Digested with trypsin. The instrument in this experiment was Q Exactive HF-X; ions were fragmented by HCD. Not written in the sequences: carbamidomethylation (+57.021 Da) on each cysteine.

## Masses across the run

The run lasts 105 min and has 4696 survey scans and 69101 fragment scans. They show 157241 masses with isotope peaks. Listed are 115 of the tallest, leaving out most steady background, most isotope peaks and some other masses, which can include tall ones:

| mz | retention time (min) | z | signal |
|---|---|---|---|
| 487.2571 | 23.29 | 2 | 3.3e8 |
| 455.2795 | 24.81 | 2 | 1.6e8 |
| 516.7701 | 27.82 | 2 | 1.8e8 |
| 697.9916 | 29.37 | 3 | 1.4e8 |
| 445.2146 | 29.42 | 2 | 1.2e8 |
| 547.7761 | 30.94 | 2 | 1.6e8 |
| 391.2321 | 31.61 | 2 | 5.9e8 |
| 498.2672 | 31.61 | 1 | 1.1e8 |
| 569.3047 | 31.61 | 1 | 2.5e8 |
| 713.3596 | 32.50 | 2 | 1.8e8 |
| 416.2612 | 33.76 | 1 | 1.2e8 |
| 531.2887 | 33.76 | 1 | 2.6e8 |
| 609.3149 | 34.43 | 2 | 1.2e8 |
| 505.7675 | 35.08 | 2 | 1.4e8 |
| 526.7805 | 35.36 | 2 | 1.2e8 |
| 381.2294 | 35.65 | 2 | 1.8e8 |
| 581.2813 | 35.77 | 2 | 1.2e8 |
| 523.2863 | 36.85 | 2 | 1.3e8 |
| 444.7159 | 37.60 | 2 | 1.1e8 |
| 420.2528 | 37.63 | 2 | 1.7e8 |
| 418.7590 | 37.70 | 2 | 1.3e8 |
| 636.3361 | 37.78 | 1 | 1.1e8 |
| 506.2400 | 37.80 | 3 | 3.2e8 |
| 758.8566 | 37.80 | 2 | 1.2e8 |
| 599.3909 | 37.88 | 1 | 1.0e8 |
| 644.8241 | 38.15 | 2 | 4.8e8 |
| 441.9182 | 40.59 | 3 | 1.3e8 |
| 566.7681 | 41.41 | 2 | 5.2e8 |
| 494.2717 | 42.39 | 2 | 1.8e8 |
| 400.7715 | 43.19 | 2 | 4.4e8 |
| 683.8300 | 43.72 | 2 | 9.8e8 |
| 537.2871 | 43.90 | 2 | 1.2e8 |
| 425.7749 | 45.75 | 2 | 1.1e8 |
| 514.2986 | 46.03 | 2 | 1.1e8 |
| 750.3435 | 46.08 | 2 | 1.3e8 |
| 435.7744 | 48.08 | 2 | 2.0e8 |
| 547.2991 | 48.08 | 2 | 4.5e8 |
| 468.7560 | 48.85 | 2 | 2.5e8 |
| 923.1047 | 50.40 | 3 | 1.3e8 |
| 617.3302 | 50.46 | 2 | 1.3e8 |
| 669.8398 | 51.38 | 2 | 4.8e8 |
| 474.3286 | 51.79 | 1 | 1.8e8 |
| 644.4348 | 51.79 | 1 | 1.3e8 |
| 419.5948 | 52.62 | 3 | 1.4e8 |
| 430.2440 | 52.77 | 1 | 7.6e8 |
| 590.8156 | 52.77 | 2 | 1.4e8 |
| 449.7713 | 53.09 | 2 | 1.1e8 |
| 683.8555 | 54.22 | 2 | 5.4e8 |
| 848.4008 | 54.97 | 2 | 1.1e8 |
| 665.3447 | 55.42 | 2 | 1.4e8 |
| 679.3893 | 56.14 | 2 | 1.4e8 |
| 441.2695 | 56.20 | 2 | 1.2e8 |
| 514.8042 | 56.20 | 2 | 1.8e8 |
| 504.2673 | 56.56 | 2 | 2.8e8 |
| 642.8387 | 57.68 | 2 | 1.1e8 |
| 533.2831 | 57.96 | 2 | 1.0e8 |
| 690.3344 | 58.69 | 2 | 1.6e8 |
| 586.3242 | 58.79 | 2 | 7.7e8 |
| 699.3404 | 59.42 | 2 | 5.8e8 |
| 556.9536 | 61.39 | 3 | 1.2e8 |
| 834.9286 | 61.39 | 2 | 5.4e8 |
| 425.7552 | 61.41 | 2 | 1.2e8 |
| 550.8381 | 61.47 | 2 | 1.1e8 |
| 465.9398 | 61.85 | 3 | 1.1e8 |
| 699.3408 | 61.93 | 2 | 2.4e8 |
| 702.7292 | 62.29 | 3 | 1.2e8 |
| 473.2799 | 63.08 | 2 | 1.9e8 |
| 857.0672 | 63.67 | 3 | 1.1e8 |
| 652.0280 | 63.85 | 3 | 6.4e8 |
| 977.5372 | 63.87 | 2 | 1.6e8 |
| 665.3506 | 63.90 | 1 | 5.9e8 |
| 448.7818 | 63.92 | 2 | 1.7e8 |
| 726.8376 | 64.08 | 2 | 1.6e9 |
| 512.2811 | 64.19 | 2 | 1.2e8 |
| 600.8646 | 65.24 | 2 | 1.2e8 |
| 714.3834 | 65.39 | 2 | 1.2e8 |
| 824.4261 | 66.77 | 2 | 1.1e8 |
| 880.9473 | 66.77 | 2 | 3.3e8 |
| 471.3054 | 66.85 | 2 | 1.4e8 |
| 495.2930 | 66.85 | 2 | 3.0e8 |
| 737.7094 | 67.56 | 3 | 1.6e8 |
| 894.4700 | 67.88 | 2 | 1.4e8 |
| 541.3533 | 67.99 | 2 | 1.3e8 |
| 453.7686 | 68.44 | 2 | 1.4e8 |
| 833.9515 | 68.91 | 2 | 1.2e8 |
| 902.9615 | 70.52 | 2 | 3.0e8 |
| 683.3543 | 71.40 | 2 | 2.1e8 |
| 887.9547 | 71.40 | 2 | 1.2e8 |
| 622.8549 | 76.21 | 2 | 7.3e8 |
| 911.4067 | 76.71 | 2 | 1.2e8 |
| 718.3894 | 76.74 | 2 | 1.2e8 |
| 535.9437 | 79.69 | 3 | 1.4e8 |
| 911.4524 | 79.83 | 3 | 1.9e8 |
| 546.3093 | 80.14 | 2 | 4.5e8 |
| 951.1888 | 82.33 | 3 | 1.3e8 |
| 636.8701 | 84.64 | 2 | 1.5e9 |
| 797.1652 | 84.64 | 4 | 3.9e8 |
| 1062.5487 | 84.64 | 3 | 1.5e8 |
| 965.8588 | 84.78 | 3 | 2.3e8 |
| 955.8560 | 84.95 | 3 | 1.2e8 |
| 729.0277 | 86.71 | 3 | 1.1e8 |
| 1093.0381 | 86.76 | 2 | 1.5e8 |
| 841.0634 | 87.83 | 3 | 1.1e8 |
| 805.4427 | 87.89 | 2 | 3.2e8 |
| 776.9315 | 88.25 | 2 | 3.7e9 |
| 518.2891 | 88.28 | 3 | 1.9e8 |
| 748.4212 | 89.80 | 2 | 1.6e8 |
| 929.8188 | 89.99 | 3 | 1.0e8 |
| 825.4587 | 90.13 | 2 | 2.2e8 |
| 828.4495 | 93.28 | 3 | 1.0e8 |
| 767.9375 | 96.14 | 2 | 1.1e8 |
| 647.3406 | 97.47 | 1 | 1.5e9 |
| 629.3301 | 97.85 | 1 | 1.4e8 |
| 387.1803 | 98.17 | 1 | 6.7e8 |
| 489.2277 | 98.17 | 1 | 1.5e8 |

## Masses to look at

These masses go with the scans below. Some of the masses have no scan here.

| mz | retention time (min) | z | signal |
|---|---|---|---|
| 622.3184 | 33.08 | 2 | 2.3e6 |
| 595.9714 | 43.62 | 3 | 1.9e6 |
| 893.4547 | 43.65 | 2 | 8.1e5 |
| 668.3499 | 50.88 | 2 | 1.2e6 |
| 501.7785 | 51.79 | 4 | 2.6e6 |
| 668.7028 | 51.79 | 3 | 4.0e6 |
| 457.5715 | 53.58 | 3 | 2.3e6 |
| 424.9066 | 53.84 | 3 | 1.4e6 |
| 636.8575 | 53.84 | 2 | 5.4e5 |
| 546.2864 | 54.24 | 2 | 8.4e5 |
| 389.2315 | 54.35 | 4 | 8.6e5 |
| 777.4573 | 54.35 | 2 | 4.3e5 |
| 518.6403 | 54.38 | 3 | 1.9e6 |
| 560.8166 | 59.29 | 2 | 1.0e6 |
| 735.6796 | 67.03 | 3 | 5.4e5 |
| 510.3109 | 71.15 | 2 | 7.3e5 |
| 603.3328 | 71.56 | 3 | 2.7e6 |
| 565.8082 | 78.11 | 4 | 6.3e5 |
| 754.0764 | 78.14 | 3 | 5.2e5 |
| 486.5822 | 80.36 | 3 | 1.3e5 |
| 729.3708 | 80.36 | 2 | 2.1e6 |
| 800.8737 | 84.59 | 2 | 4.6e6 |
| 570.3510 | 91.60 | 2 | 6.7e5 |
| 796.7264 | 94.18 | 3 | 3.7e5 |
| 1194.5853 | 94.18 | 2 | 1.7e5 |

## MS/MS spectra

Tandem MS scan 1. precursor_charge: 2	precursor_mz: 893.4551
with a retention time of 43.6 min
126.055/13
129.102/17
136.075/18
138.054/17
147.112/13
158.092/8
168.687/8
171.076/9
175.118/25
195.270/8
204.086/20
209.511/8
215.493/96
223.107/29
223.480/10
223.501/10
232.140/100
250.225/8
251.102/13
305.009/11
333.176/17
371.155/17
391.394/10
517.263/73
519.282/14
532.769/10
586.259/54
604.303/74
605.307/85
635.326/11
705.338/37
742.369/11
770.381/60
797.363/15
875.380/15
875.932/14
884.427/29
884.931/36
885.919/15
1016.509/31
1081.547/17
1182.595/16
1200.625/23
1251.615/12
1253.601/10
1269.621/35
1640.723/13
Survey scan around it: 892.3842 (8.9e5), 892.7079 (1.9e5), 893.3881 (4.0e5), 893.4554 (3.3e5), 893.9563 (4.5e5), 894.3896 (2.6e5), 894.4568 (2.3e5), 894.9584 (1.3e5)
What each peak is: y_1 147.112, y_3 333.176, y_5 517.263, y_6 604.303, y_7 705.338, y_10 1016.509, y_12 1200.625, b_6 586.259, b_8 770.381, b_11 1081.547, b_12 1182.595, b_13 1269.621, b_13^2 635.326, y_1-H2O 129.102, y_15-H2O^2 742.369, b_11-NH3^2 532.769, b_13-H2O 1251.615, parent-NH3^2 884.931, internal PSGE 371.155
Top candidate: RAGEGDLAPTITSPSGEK
ID confidence: 90%
Close rivals: none in contention

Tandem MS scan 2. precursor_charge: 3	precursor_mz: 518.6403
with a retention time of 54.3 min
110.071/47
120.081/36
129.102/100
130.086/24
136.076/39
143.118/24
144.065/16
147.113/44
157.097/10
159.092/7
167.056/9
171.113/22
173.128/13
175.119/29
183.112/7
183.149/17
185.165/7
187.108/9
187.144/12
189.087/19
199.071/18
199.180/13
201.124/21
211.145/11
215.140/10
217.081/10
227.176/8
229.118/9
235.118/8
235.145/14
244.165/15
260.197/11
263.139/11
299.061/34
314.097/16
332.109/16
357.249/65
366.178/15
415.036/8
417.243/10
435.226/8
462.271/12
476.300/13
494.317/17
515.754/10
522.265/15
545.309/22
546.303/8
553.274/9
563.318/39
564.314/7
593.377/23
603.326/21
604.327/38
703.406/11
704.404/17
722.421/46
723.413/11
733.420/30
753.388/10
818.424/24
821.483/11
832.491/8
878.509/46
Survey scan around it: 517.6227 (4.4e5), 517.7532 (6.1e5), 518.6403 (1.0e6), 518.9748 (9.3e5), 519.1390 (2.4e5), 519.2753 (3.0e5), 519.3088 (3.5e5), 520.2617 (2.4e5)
What each peak is: y_1 147.113, y_2 260.197, y_3 357.249, y_5 593.377, y_6 722.421, y_7 821.483, y_8 878.509, b_4 462.271, b_5 563.318, b_7 733.420, b_8 832.491, b_13^2 704.404, y_1-H2O 129.102, y_1-NH3 130.086, y_4-H2O 476.300, b_5-H2O 545.309, internal VA-CO 143.118, internal GV 157.097, internal VA 171.113, internal PL-CO 183.149, internal TL-CO 187.144, internal VE-CO 201.124, internal PL 211.145, internal TL 215.140, internal VE 229.118, internal HP 235.118, internal YV-CO 235.145, internal YV 263.139, internal EVH 366.178, internal YVAT 435.226, imm(H) 110.071, imm(Y) 136.076
Top candidate: KYVATLGVEVHPLK
ID confidence: 99%
Close rivals: none in contention

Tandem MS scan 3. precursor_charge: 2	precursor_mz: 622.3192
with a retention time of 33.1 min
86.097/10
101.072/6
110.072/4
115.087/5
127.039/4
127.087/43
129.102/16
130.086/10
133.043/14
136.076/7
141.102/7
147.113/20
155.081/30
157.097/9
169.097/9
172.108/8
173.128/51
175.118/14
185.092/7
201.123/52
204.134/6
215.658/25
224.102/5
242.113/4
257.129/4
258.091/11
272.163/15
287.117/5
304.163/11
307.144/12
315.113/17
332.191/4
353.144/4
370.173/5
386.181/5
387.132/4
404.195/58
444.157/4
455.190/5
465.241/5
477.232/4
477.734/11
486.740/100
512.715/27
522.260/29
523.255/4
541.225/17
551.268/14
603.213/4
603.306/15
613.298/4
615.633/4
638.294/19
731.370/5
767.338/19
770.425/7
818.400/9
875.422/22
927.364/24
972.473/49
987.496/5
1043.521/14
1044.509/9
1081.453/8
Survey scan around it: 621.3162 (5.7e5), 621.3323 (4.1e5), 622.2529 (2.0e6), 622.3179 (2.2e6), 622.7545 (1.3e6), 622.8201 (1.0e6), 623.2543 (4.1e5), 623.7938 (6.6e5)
What each peak is: y_1 175.118, y_2 304.163, y_5 603.306, y_6 731.370, y_7 818.400, y_8 875.422, y_9 972.473, y_9^2 486.740, y_10 1043.521, y_10^2 522.260, b_2 201.123, b_3 272.163, y_9-H2O^2 477.734, a_2 173.128, internal PG-CO 127.087, internal AP-CO 141.102, internal PG 155.081, internal AP 169.097, internal PGS-H2O 224.102, internal PGS 242.113, internal PGSQ 370.173, imm(L/I) 86.097, imm(Q) 101.072
Top candidate: TVAPGSQGIEER
ID confidence: 99%
Close rivals: none in contention

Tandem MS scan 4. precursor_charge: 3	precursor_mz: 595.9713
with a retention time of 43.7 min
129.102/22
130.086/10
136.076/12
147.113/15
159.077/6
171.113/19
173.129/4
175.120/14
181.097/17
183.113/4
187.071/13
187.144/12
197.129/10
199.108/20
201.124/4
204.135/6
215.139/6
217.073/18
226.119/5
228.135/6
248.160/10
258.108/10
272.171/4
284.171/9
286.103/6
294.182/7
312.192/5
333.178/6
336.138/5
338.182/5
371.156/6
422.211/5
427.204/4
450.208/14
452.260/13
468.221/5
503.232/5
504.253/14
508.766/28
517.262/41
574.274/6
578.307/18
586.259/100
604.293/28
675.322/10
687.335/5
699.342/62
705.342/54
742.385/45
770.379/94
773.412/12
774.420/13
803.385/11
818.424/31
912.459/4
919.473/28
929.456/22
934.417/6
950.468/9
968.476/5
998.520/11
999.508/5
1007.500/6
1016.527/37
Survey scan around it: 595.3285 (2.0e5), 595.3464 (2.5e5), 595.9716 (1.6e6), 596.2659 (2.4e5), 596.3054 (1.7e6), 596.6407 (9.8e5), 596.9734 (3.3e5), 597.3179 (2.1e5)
Same neutral mass as scan 1, at another charge and at about the same time. The peaks in common include scan 1's b_6, b_8, y_1, y_3, y_5, y_6, y_7 and y_10.
What each peak is: y_1 147.113, y_3 333.178, y_5 517.262, y_6 604.293, y_7 705.342, y_8 818.424, y_9 919.473, y_10 1016.527, y_10^2 508.766, b_6 586.259, b_7 699.342, b_8 770.379, b_10 968.476, y_1-H2O 129.102, y_1-NH3 130.086, y_7-H2O 687.335, y_10-H2O 998.520, y_10-NH3 999.508, b_10-H2O 950.468, a_8 742.385, internal GE-CO 159.077, internal PT-CO 171.113, internal PT-H2O 181.097, internal GE 187.071, internal TI-CO 187.144, internal TI-H2O 197.129, internal PT 199.108, internal TI 215.139, internal AGE 258.108, internal PTI-H2O 294.182, internal PTI 312.192, internal PSGE 371.156
Top candidate: RAGEGDLAPTITSPSGEK
ID confidence: 99%
Close rivals: none in contention

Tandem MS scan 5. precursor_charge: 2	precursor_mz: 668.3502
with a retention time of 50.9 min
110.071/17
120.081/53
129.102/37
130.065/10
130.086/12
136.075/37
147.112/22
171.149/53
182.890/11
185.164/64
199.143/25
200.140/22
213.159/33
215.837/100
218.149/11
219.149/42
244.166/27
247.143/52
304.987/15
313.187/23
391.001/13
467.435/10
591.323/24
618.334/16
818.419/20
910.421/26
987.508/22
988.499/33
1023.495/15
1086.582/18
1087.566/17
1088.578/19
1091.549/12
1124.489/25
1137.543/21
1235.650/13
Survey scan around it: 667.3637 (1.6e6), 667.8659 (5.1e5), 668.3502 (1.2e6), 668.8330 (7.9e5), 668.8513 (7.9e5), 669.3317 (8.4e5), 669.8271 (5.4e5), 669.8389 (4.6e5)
What each peak is: y_1 147.112, y_2 218.149, y_8 910.421, y_9 1023.495, y_10 1137.543, b_2 199.143, b_3 313.187, y_1-H2O 129.102, y_1-NH3 130.086, y_2-H2O 200.140, a_2 171.149, imm(F) 120.081
Top candidate: VVNLNDNTFTAK
ID confidence: 90%
Close rivals: none in contention

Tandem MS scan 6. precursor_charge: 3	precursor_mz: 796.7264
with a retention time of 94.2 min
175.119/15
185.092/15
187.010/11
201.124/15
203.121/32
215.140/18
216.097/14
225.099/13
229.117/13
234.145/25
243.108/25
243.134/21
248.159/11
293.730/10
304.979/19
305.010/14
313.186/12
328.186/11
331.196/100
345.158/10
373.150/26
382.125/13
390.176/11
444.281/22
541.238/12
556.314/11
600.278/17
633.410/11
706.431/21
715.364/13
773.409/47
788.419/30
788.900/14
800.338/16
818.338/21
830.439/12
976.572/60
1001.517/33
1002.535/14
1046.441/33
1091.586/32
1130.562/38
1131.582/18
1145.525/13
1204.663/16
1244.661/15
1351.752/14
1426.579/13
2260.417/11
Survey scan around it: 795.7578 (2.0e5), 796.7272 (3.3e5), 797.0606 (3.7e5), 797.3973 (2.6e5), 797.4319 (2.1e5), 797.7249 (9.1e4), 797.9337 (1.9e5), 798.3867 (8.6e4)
What each peak is: y_2 234.145, y_3 331.196, y_4 444.281, y_7 773.409, y_9 1001.517, y_10 1130.562, b_9 818.338, b_11 1046.441, b_12 1145.525, y_3-H2O 313.186, b_9-H2O 800.338, a_2 203.121, internal LDV 328.186
Top candidate: VMSADGDAALDVLQ[Deamidated]DISQNLPSK
ID confidence: 90%
Close rivals: none in contention

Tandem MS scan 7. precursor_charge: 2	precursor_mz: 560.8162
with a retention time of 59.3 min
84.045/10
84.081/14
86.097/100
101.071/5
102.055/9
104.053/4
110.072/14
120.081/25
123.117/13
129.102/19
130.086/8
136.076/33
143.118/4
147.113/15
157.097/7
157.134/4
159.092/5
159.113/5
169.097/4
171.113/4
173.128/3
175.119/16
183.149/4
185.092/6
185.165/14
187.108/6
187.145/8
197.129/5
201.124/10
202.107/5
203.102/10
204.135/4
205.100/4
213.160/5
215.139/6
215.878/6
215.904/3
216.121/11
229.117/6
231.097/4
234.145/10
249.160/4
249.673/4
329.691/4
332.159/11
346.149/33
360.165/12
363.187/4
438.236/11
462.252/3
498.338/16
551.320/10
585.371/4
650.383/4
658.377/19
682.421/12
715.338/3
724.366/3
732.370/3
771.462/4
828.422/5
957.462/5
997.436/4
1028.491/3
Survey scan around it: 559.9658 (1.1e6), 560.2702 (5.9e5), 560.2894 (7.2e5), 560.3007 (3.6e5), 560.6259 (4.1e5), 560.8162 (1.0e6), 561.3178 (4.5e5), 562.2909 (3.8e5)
What each peak is: y_1 147.113, y_3 363.187, y_4 462.252, y_6 658.377, y_6^2 329.691, y_7 771.462, b_2 187.108, y_1-H2O 129.102, y_1-NH3 130.086, b_2-H2O 169.097, b_3-H2O 332.159, a_2 159.113, imm(K-NH3) 84.081, imm(L/I) 86.097, imm(Y) 136.076
Top candidate: VSYLPVVTDK
ID confidence: 99%
Close rivals: none in contention

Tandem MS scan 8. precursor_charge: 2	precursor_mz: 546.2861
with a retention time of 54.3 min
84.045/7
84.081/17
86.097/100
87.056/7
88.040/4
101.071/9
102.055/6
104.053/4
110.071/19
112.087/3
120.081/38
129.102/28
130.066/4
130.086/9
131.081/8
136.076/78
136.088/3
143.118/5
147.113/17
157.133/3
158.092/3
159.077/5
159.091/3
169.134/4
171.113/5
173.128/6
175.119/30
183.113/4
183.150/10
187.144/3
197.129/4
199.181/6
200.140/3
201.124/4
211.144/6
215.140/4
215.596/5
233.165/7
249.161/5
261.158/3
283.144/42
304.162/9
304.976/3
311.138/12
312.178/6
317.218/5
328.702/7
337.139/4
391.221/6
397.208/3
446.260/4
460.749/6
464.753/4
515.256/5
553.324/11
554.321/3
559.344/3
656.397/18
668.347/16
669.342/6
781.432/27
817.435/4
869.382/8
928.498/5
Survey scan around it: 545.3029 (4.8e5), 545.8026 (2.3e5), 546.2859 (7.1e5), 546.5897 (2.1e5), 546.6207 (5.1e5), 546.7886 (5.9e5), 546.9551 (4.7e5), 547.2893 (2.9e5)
What each peak is: y_1 175.119, y_2 312.178, y_4 553.324, y_5 668.347, y_6 781.432, y_6^2 391.221, y_7 928.498, y_7^2 464.753, b_2 311.138, y_1-NH3 158.092, a_2 283.144, internal FL-CO 233.165, internal FL 261.158, imm(Q-NH3) 84.045, imm(L/I) 86.097, imm(D) 88.040, imm(Q) 101.071, imm(H) 110.071, imm(R-NH3) 112.087, imm(F) 120.081, imm(Y) 136.076
Top candidate: YFLDQLHR
ID confidence: 99%
Close rivals: none in contention

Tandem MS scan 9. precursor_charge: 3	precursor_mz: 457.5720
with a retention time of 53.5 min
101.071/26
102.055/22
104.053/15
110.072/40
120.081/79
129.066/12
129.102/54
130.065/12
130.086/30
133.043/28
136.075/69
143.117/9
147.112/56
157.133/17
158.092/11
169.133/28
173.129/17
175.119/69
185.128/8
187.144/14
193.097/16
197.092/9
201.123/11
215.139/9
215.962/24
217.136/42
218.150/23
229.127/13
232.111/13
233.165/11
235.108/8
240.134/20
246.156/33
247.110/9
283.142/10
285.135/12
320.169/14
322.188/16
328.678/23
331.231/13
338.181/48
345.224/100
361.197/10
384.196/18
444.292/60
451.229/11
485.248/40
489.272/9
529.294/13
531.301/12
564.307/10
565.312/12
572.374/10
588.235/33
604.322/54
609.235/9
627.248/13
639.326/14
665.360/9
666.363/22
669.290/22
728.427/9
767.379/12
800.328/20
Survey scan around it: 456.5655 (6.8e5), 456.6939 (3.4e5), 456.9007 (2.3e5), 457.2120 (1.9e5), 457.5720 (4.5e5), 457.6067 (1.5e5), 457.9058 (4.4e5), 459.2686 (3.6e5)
What each peak is: y_1 175.119, y_2 246.156, y_3 345.224, y_4 444.292, y_5 604.322, b_2 201.123, b_3 338.181, b_4 485.248, b_6 639.326, b_6^2 320.169, b_7 767.379, b_7^2 384.196, y_1-NH3 158.092, y_2-NH3 229.127, a_2 173.129, internal PGQ 283.142, internal HF 285.135, imm(Q) 101.071, imm(H) 110.072, imm(F) 120.081, imm(C(cam)) 133.043
Top candidate: SLHFPGQCVVAR
ID confidence: 99%
Close rivals: none in contention

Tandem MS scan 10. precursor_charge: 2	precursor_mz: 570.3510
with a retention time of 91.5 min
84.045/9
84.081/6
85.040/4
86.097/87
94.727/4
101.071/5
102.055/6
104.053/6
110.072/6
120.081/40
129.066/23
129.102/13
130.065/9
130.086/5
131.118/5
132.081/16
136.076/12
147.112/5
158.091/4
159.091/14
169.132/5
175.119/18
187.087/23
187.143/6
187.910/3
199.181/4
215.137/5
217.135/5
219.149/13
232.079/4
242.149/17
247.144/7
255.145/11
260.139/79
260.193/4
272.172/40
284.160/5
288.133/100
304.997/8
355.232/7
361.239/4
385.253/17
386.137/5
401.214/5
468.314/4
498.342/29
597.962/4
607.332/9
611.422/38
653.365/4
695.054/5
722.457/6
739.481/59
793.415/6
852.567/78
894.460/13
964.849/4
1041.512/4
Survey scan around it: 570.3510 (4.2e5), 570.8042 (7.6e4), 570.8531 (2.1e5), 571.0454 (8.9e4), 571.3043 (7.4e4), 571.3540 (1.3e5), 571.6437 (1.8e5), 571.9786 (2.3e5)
What each peak is: y_1 175.119, y_2 272.172, y_3 385.253, y_4 498.342, y_5 611.422, y_6 739.481, y_7 852.567, b_2 288.133, b_3 401.214, y_1-NH3 158.091, y_2-NH3 255.145, y_6-NH3 722.457, a_2 260.139, internal IQ 242.149, internal IQL 355.232, internal IQLL 468.314, imm(Q-NH3) 84.045, imm(L/I) 86.097, imm(Q) 101.071, imm(W) 159.091
Top candidate: TWIQLLIPR
ID confidence: 99%
Close rivals: none in contention

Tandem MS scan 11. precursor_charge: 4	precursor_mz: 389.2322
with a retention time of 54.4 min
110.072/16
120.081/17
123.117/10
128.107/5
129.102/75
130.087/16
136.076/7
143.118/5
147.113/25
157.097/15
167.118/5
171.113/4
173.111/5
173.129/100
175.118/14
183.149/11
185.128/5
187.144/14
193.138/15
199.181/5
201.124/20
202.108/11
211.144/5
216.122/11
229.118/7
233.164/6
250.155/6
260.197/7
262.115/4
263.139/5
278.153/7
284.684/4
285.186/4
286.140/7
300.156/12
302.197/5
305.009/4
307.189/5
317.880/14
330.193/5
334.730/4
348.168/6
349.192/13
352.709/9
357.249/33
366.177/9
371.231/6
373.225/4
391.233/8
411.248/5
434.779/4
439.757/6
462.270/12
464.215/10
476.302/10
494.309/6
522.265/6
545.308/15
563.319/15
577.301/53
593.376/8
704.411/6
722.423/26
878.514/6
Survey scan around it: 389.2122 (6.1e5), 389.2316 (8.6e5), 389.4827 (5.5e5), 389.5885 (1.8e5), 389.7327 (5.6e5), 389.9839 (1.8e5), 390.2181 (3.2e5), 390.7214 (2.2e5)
Same neutral mass as scan 2, in a different charge state and at about the same time. Recurring here: scan 2's b_5, b_13^2, y_1, y_2, y_3, y_5, y_6 and y_8.
What each peak is: y_1 147.113, y_2 260.197, y_3 357.249, y_4 494.309, y_5 593.376, y_6 722.423, y_7^2 411.248, y_8 878.514, y_8^2 439.757, b_3 391.233, b_4 462.270, b_5 563.319, b_13^2 704.411, y_1-H2O 129.102, y_1-NH3 130.087, y_6-H2O^2 352.709, b_3-H2O 373.225, b_5-H2O 545.308, b_6-NH3^2 330.193, internal GVE 286.140, internal EVH-H2O 348.168, internal EVH 366.177, internal TLGV 371.231, imm(H) 110.072, imm(Y) 136.076
Top candidate: KYVATLGVEVHPLK
ID confidence: 99%
Close rivals: none in contention

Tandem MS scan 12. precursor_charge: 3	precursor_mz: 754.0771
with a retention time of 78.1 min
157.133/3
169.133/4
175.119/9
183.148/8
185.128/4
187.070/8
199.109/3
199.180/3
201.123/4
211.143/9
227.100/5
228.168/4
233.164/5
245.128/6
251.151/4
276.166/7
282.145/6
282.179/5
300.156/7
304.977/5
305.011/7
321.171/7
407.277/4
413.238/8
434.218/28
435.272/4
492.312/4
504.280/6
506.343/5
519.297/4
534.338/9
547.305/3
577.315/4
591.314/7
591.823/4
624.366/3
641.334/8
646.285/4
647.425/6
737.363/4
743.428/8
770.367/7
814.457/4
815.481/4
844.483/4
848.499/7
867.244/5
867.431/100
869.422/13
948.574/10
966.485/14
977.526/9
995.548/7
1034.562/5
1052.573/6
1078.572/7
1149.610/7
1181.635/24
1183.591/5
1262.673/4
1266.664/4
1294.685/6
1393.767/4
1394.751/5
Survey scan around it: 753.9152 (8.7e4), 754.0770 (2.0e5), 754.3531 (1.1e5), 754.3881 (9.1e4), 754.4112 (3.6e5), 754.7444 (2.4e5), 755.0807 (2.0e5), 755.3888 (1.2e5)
What each peak is: y_1 175.119, y_2 276.166, y_4 504.280, y_5 641.334, y_5^2 321.171, y_6 770.367, y_7 867.431, y_7^2 434.218, y_8 966.485, b_2 185.128, b_4 435.272, b_5 534.338, b_6 647.425, b_8 848.499, b_9 995.548, b_10 1052.573, b_11 1181.635, b_11^2 591.314, b_13 1393.767, b_10-H2O 1034.562, a_2 157.133, a_4 407.277, a_5 506.343, internal GE 187.070, internal LH 251.151, internal GEI-H2O 282.145, internal GEI 300.156
Top candidate: LALHVLNSFGEIVPEHVETR
ID confidence: 99%
Close rivals: none in contention

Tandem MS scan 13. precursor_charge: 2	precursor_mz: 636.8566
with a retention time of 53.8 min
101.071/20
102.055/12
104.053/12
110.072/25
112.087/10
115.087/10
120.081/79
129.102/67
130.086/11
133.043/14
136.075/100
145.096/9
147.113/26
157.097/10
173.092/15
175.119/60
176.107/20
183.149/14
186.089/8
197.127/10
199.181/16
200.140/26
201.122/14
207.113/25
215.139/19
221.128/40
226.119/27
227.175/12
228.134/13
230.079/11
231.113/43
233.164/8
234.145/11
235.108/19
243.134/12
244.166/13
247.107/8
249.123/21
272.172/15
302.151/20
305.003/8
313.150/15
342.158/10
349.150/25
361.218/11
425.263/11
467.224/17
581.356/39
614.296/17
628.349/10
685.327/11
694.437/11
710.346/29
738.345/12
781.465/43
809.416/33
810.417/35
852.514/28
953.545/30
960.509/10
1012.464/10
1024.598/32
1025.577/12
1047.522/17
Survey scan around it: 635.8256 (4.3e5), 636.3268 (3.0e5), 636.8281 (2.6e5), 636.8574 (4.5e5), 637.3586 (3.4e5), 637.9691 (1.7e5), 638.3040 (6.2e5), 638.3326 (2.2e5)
What each peak is: y_1 175.119, y_3 425.263, y_5 581.356, y_6 694.437, y_7 781.465, y_8 852.514, y_9 953.545, y_10 1024.598, b_2 249.123, b_2-H2O 231.113, b_3-H2O 302.151, a_2 221.128, parent-NH3^2 628.349, imm(H) 110.072, imm(R-NH3) 112.087, imm(F) 120.081
Top candidate: FTATASLGVIHR
ID confidence: 99%
Close rivals: none in contention
Likely also present: YANIVAYDVSR [z=2] - b_2 235.108, b_3 349.150, y_3 361.218, y_6 710.346, y_7 809.416

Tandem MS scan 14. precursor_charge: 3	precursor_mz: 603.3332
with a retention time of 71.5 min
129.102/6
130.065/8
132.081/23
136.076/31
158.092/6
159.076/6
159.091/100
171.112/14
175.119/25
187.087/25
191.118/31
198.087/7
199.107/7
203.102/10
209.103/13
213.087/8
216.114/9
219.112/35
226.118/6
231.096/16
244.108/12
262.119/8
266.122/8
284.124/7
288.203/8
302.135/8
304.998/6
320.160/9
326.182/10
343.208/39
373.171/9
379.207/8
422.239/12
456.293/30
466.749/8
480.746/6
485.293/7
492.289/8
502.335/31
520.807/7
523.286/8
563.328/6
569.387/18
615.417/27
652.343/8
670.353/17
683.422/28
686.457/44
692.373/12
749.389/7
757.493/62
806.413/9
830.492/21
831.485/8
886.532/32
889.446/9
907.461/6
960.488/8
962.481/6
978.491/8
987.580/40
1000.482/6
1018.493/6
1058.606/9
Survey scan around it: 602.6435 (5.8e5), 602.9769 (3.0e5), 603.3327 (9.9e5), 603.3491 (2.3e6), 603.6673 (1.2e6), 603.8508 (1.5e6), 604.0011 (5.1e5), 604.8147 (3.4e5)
What each peak is: no ion series assigned
Top candidate: none found

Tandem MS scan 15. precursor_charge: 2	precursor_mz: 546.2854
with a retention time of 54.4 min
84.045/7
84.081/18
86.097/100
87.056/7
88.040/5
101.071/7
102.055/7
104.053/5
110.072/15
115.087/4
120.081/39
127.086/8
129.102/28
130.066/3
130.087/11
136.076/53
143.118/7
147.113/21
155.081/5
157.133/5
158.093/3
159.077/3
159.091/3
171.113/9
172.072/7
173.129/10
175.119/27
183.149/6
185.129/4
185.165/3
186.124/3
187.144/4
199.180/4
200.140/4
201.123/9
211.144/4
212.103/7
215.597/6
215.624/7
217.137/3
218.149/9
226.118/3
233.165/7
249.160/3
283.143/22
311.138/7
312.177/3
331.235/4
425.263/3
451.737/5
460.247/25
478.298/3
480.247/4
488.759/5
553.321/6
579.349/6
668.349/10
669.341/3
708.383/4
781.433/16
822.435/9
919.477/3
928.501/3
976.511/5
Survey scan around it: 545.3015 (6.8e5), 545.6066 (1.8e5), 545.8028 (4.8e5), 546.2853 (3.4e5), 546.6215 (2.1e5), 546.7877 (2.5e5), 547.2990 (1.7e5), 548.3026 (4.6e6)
Same precursor as scan 8 and at about the same time. Recurring here: scan 8's b_2, y_1, y_2, y_4, y_5, y_6 and y_7.
What each peak is: y_1 175.119, y_2 312.177, y_3 425.263, y_4 553.321, y_5 668.349, y_6 781.433, y_7 928.501, b_2 311.138, y_1-NH3 158.093, a_2 283.143, imm(Q-NH3) 84.045, imm(L/I) 86.097, imm(D) 88.040, imm(Q) 101.071, imm(H) 110.072, imm(F) 120.081, imm(Y) 136.076
Top candidate: YFLDQLHR
ID confidence: 99%
Close rivals: none in contention

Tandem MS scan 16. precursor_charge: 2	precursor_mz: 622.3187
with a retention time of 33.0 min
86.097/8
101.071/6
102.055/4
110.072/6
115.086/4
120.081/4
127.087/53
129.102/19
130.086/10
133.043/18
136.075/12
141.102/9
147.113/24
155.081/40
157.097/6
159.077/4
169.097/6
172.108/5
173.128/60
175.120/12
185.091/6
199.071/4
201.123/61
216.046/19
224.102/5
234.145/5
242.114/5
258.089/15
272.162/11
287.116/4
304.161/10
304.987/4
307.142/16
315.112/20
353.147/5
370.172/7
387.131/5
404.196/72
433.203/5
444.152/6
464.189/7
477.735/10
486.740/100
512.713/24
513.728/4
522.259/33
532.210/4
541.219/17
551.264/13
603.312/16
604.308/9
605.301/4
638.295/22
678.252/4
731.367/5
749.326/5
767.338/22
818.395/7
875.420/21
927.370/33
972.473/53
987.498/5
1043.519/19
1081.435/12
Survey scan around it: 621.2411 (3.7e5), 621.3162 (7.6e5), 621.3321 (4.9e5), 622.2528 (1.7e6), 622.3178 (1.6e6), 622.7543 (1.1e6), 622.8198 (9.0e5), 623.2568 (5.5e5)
The same precursor as scan 3 and at about the same time. The peaks in common include that scan's y_5, y_6, y_7, y_8, y_9, y_9^2, y_10 and y_10^2.
What each peak is: y_1 175.120, y_2 304.161, y_3 433.203, y_5 603.312, y_6 731.367, y_7 818.395, y_8 875.420, y_9 972.473, y_9^2 486.740, y_10 1043.519, y_10^2 522.259, b_2 201.123, b_3 272.162, y_9-H2O^2 477.735, a_2 173.128, internal PG-CO 127.087, internal AP-CO 141.102, internal PG 155.081, internal AP 169.097, internal PGS-H2O 224.102, internal PGS 242.114, internal PGSQ 370.172, imm(L/I) 86.097, imm(Q) 101.071, imm(E) 102.055
Top candidate: TVAPGSQGIEER
ID confidence: 99%
Close rivals: none in contention

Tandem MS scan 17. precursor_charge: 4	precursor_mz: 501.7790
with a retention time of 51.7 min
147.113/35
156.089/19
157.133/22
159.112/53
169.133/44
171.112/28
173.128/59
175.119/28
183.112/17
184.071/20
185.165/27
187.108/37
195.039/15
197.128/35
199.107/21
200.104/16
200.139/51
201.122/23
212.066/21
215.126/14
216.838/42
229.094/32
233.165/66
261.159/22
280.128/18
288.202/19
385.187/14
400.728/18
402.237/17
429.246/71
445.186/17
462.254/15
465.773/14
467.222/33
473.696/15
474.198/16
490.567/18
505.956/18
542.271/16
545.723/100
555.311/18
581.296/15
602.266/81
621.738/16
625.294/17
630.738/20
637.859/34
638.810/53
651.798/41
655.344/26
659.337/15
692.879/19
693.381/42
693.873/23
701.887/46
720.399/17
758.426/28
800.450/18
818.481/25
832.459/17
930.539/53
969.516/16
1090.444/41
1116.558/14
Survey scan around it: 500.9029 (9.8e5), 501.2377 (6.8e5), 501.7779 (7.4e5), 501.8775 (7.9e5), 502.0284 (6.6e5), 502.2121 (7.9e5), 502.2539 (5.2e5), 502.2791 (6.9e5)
What each peak is: y_1 147.113, y_4 429.246, y_4^2 215.126, y_6 720.399, y_8 930.539, y_8^2 465.773, y_11^2 637.859, y_12^2 701.887, y_13^2 758.426, y_13^3 505.956, b_2 229.094, y_12-H2O^2 692.879, b_2-NH3 212.066
Top candidate: NNIFIQTDKPIYKPGQK
ID confidence: 99%
Close rivals: none in contention

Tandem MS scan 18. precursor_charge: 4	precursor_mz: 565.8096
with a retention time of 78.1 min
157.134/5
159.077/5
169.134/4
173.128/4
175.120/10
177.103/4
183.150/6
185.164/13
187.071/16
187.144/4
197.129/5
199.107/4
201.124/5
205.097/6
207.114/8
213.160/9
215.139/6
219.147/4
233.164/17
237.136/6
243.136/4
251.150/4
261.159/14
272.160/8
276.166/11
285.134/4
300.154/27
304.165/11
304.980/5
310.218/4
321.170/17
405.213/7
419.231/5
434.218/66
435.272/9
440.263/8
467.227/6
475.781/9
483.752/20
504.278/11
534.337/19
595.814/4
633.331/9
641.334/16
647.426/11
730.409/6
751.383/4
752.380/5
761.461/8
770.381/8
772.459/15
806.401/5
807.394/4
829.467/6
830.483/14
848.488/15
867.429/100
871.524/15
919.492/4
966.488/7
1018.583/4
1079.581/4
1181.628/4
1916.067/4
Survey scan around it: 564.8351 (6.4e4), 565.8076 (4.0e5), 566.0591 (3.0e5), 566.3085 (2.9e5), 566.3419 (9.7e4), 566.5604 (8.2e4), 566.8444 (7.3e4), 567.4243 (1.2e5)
The same neutral mass as scan 12, in a different charge state and at about the same time. The peaks in common include that scan's y_2, y_4, y_5, y_5^2, y_6, y_7, y_7^2 and y_8.
What each peak is: y_1 175.120, y_2 276.166, y_3 405.213, y_4 504.278, y_5 641.334, y_5^2 321.170, y_6 770.381, y_7 867.429, y_7^2 434.218, y_8 966.488, y_8^2 483.752, y_9 1079.581, y_11^2 633.331, y_14^2 807.394, b_4 435.272, b_5 534.337, b_6 647.426, b_7 761.461, b_8 848.488, b_11 1181.628, y_6-H2O 752.380, y_10-H2O^2 595.814, b_8-H2O 830.483, b_17-H2O^2 919.492, a_2 157.134, internal GE-CO 159.077, internal VP-CO 169.134, internal FG-CO 177.103, internal VL-CO 185.164, internal GE 187.071, internal VP 197.129, internal FG 205.097, internal VL 213.160, internal LH 251.150, internal GEI 300.154, internal HVET 467.227
Top candidate: LALHVLNSFGEIVPEHVETR
ID confidence: 99%
Close rivals: none in contention

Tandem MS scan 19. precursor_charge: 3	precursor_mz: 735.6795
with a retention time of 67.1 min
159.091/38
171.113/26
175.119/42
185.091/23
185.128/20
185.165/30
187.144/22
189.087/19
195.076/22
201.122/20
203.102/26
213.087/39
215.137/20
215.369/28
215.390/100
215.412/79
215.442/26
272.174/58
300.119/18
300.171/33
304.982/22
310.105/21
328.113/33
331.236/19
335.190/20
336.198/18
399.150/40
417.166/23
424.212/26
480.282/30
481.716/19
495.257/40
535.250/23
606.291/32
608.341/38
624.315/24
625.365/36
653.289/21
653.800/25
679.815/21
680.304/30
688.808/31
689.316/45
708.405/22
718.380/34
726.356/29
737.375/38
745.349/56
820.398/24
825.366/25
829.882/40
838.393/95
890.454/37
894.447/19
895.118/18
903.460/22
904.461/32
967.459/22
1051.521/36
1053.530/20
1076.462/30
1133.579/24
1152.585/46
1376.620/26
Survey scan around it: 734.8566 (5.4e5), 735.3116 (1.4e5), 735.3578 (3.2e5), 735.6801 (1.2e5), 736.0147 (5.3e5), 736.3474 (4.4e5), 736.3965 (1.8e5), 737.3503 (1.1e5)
What each peak is: y_1 175.119, y_7 825.366, y_8^2 481.716, y_9 1076.462, y_11^2 653.289, y_12 1376.620, y_12^2 688.808, y_13^2 745.349, y_14^2 838.393, b_4 417.166, y_5-NH3 606.291, y_12-H2O^2 679.815, y_12-NH3^2 680.304, y_14-NH3^2 829.882, b_2-H2O 213.087, b_3-H2O 328.113, b_4-H2O 399.150, a_2 203.102, imm(W) 159.091, y_12^2 M+1 689.316
Top candidate: ETDAIWLATQNHSDFVSDR
ID confidence: 99%
Close rivals: none in contention

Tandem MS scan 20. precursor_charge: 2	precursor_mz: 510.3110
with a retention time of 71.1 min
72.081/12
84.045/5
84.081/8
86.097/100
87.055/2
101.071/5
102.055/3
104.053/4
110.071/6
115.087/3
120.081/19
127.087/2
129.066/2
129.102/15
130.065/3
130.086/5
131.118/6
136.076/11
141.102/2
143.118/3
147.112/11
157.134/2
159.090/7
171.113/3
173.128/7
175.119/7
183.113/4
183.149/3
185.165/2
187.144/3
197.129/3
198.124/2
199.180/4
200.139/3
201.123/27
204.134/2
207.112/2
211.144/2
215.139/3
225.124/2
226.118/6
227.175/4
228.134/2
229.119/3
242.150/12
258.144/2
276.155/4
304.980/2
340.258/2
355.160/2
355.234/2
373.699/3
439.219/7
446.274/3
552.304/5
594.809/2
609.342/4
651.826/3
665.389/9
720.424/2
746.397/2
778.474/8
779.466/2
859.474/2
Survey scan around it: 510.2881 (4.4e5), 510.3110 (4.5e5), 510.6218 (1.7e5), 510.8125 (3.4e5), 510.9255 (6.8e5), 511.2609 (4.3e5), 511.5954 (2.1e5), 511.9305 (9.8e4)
What each peak is: y_1 147.112, y_2 276.155, y_3 439.219, y_4 552.304, y_5 665.389, y_6 778.474, b_2 129.066, b_3 242.150, b_4 355.234, y_1-H2O 129.102, y_1-NH3 130.086, y_2-H2O 258.144, a_2 101.071, internal GI-CO 143.118, internal GI 171.113, internal IL-CO 199.180, internal IL 227.175, internal ILL 340.258, imm(E-H2O) 84.045, imm(K-NH3) 84.081, imm(L/I) 86.097, imm(E) 102.055, imm(Y) 136.076
Top candidate: AGILLLYEK
ID confidence: 99%
Close rivals: none in contention

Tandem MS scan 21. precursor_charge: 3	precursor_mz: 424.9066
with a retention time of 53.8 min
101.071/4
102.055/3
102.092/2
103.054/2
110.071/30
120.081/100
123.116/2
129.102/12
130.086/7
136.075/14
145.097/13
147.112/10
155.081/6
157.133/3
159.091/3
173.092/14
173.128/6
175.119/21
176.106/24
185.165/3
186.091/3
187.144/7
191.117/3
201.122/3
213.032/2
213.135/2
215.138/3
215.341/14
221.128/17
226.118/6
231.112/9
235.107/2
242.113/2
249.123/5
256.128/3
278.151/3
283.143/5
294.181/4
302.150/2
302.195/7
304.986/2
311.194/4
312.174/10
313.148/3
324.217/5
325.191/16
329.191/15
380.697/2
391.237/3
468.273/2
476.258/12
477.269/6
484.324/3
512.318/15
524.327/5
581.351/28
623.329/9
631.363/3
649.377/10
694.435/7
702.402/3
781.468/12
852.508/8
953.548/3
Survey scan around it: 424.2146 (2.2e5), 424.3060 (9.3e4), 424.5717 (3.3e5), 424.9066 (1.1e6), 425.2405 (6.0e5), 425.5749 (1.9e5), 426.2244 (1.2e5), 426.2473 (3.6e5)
Same neutral mass as scan 13, in a different charge state and at about the same time. Shared peaks include scan 13's b_2, y_1, y_5, y_6, y_7, y_8 and y_9.
What each peak is: y_1 175.119, y_2 312.174, y_3^2 213.135, y_4 524.327, y_5 581.351, y_6 694.435, y_7 781.468, y_7^2 391.237, y_8 852.508, y_9 953.548, b_2 249.123, y_9-H2O^2 468.273, b_2-H2O 231.112, b_3-H2O 302.150, a_2 221.128, internal TA-CO 145.097, internal TA-H2O 155.081, internal TA 173.092, internal SL-CO 173.128, internal SL 201.122, imm(H) 110.071, imm(F) 120.081
Top candidate: FTATASLGVIHR
ID confidence: 99%
Close rivals: none in contention

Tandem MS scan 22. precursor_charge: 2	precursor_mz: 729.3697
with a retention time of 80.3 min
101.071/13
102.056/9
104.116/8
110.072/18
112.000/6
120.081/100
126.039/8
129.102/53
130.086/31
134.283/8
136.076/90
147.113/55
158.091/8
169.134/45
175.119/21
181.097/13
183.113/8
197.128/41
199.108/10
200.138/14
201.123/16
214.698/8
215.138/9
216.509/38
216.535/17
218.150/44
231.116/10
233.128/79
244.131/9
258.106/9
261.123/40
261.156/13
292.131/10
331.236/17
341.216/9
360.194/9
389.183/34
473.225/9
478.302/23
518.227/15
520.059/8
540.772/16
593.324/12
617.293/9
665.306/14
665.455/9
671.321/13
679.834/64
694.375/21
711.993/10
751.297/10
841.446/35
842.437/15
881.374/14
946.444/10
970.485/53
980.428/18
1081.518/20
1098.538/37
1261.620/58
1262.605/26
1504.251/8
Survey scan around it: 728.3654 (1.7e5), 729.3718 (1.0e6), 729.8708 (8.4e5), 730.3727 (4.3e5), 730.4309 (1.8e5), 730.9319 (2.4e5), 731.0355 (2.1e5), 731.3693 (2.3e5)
What each peak is: y_1 147.113, y_2 218.150, y_3 331.236, y_4 478.302, y_5 593.324, y_6 694.375, y_7 841.446, y_8 970.485, y_9 1098.538, y_10 1261.620, y_11^2 679.834, b_2 197.128, b_3 360.194, b_5 617.293, b_8 980.428, y_1-H2O 129.102, y_1-NH3 130.086, y_2-H2O 200.138, y_2-NH3 201.123, y_9-NH3 1081.518, y_9-H2O^2 540.772, y_11-NH3^2 671.321, a_2 169.134, internal PY-CO 233.128, internal QE 258.106, internal PY 261.123, internal YQ 292.131, internal PYQ 389.183, internal PYQE 518.227, imm(Q) 101.071, imm(E) 102.056, imm(F) 120.081, imm(Y) 136.076
Top candidate: VPYQEFTDFLAK
ID confidence: 99%
Close rivals: none in contention

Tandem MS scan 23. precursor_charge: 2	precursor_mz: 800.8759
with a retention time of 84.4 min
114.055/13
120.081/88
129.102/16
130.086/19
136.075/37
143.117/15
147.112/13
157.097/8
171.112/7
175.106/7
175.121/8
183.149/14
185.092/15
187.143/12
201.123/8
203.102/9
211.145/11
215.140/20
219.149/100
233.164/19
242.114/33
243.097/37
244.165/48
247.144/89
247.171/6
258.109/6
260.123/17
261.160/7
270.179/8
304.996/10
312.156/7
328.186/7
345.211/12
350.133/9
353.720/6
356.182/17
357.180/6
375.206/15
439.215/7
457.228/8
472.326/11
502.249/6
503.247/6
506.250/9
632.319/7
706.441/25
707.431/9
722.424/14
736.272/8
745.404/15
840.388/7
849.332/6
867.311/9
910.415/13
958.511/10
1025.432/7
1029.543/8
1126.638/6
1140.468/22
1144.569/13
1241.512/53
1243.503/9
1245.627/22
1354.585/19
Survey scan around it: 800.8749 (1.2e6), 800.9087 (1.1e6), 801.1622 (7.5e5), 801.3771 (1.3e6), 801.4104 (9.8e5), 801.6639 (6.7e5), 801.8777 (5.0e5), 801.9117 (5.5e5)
What each peak is: y_1 147.112, y_2 244.165, y_3 375.206, y_4 506.250, y_7 910.415, y_8 1025.432, y_9 1140.468, y_10 1241.512, b_2 247.144, y_1-H2O 129.102, y_1-NH3 130.086, a_2 219.149, internal IT-CO 187.143, internal IT 215.140, internal FI-CO 233.164, internal QE 258.109, internal FI 261.160, imm(F) 120.081
Top candidate: VFITDDFQEMMPK
ID confidence: 99%
Close rivals: none in contention

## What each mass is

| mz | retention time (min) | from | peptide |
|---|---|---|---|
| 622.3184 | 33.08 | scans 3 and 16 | TVAPGSQGIEER |
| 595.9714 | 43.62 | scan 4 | RAGEGDLAPTITSPSGEK |
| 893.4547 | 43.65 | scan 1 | RAGEGDLAPTITSPSGEK |
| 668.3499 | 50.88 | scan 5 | VVNLNDNTFTAK |
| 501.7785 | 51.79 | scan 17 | NNIFIQTDKPIYKPGQK |
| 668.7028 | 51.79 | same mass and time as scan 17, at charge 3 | NNIFIQTDKPIYKPGQK |
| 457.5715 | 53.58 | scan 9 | SLHFPGQCVVAR |
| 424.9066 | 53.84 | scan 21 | FTATASLGVIHR |
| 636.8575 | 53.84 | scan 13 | FTATASLGVIHR |
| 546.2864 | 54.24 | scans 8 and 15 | YFLDQLHR |
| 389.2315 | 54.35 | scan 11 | KYVATLGVEVHPLK |
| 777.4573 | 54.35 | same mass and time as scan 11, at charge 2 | KYVATLGVEVHPLK |
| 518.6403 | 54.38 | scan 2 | KYVATLGVEVHPLK |
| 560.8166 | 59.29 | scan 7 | VSYLPVVTDK |
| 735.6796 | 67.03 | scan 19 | ETDAIWLATQNHSDFVSDR |
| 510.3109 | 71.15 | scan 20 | AGILLLYEK |
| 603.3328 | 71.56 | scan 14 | unknown |
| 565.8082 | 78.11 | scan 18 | LALHVLNSFGEIVPEHVETR |
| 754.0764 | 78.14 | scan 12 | LALHVLNSFGEIVPEHVETR |
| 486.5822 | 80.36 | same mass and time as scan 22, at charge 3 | VPYQEFTDFLAK |
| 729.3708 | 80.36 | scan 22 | VPYQEFTDFLAK |
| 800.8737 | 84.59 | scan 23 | VFITDDFQEMMPK |
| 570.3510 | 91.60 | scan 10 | TWIQLLIPR |
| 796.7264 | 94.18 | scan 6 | VMSADGDAALDVLQ[Deamidated]DISQNLPSK |
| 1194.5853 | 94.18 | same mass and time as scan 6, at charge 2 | VMSADGDAALDVLQ[Deamidated]DISQNLPSK |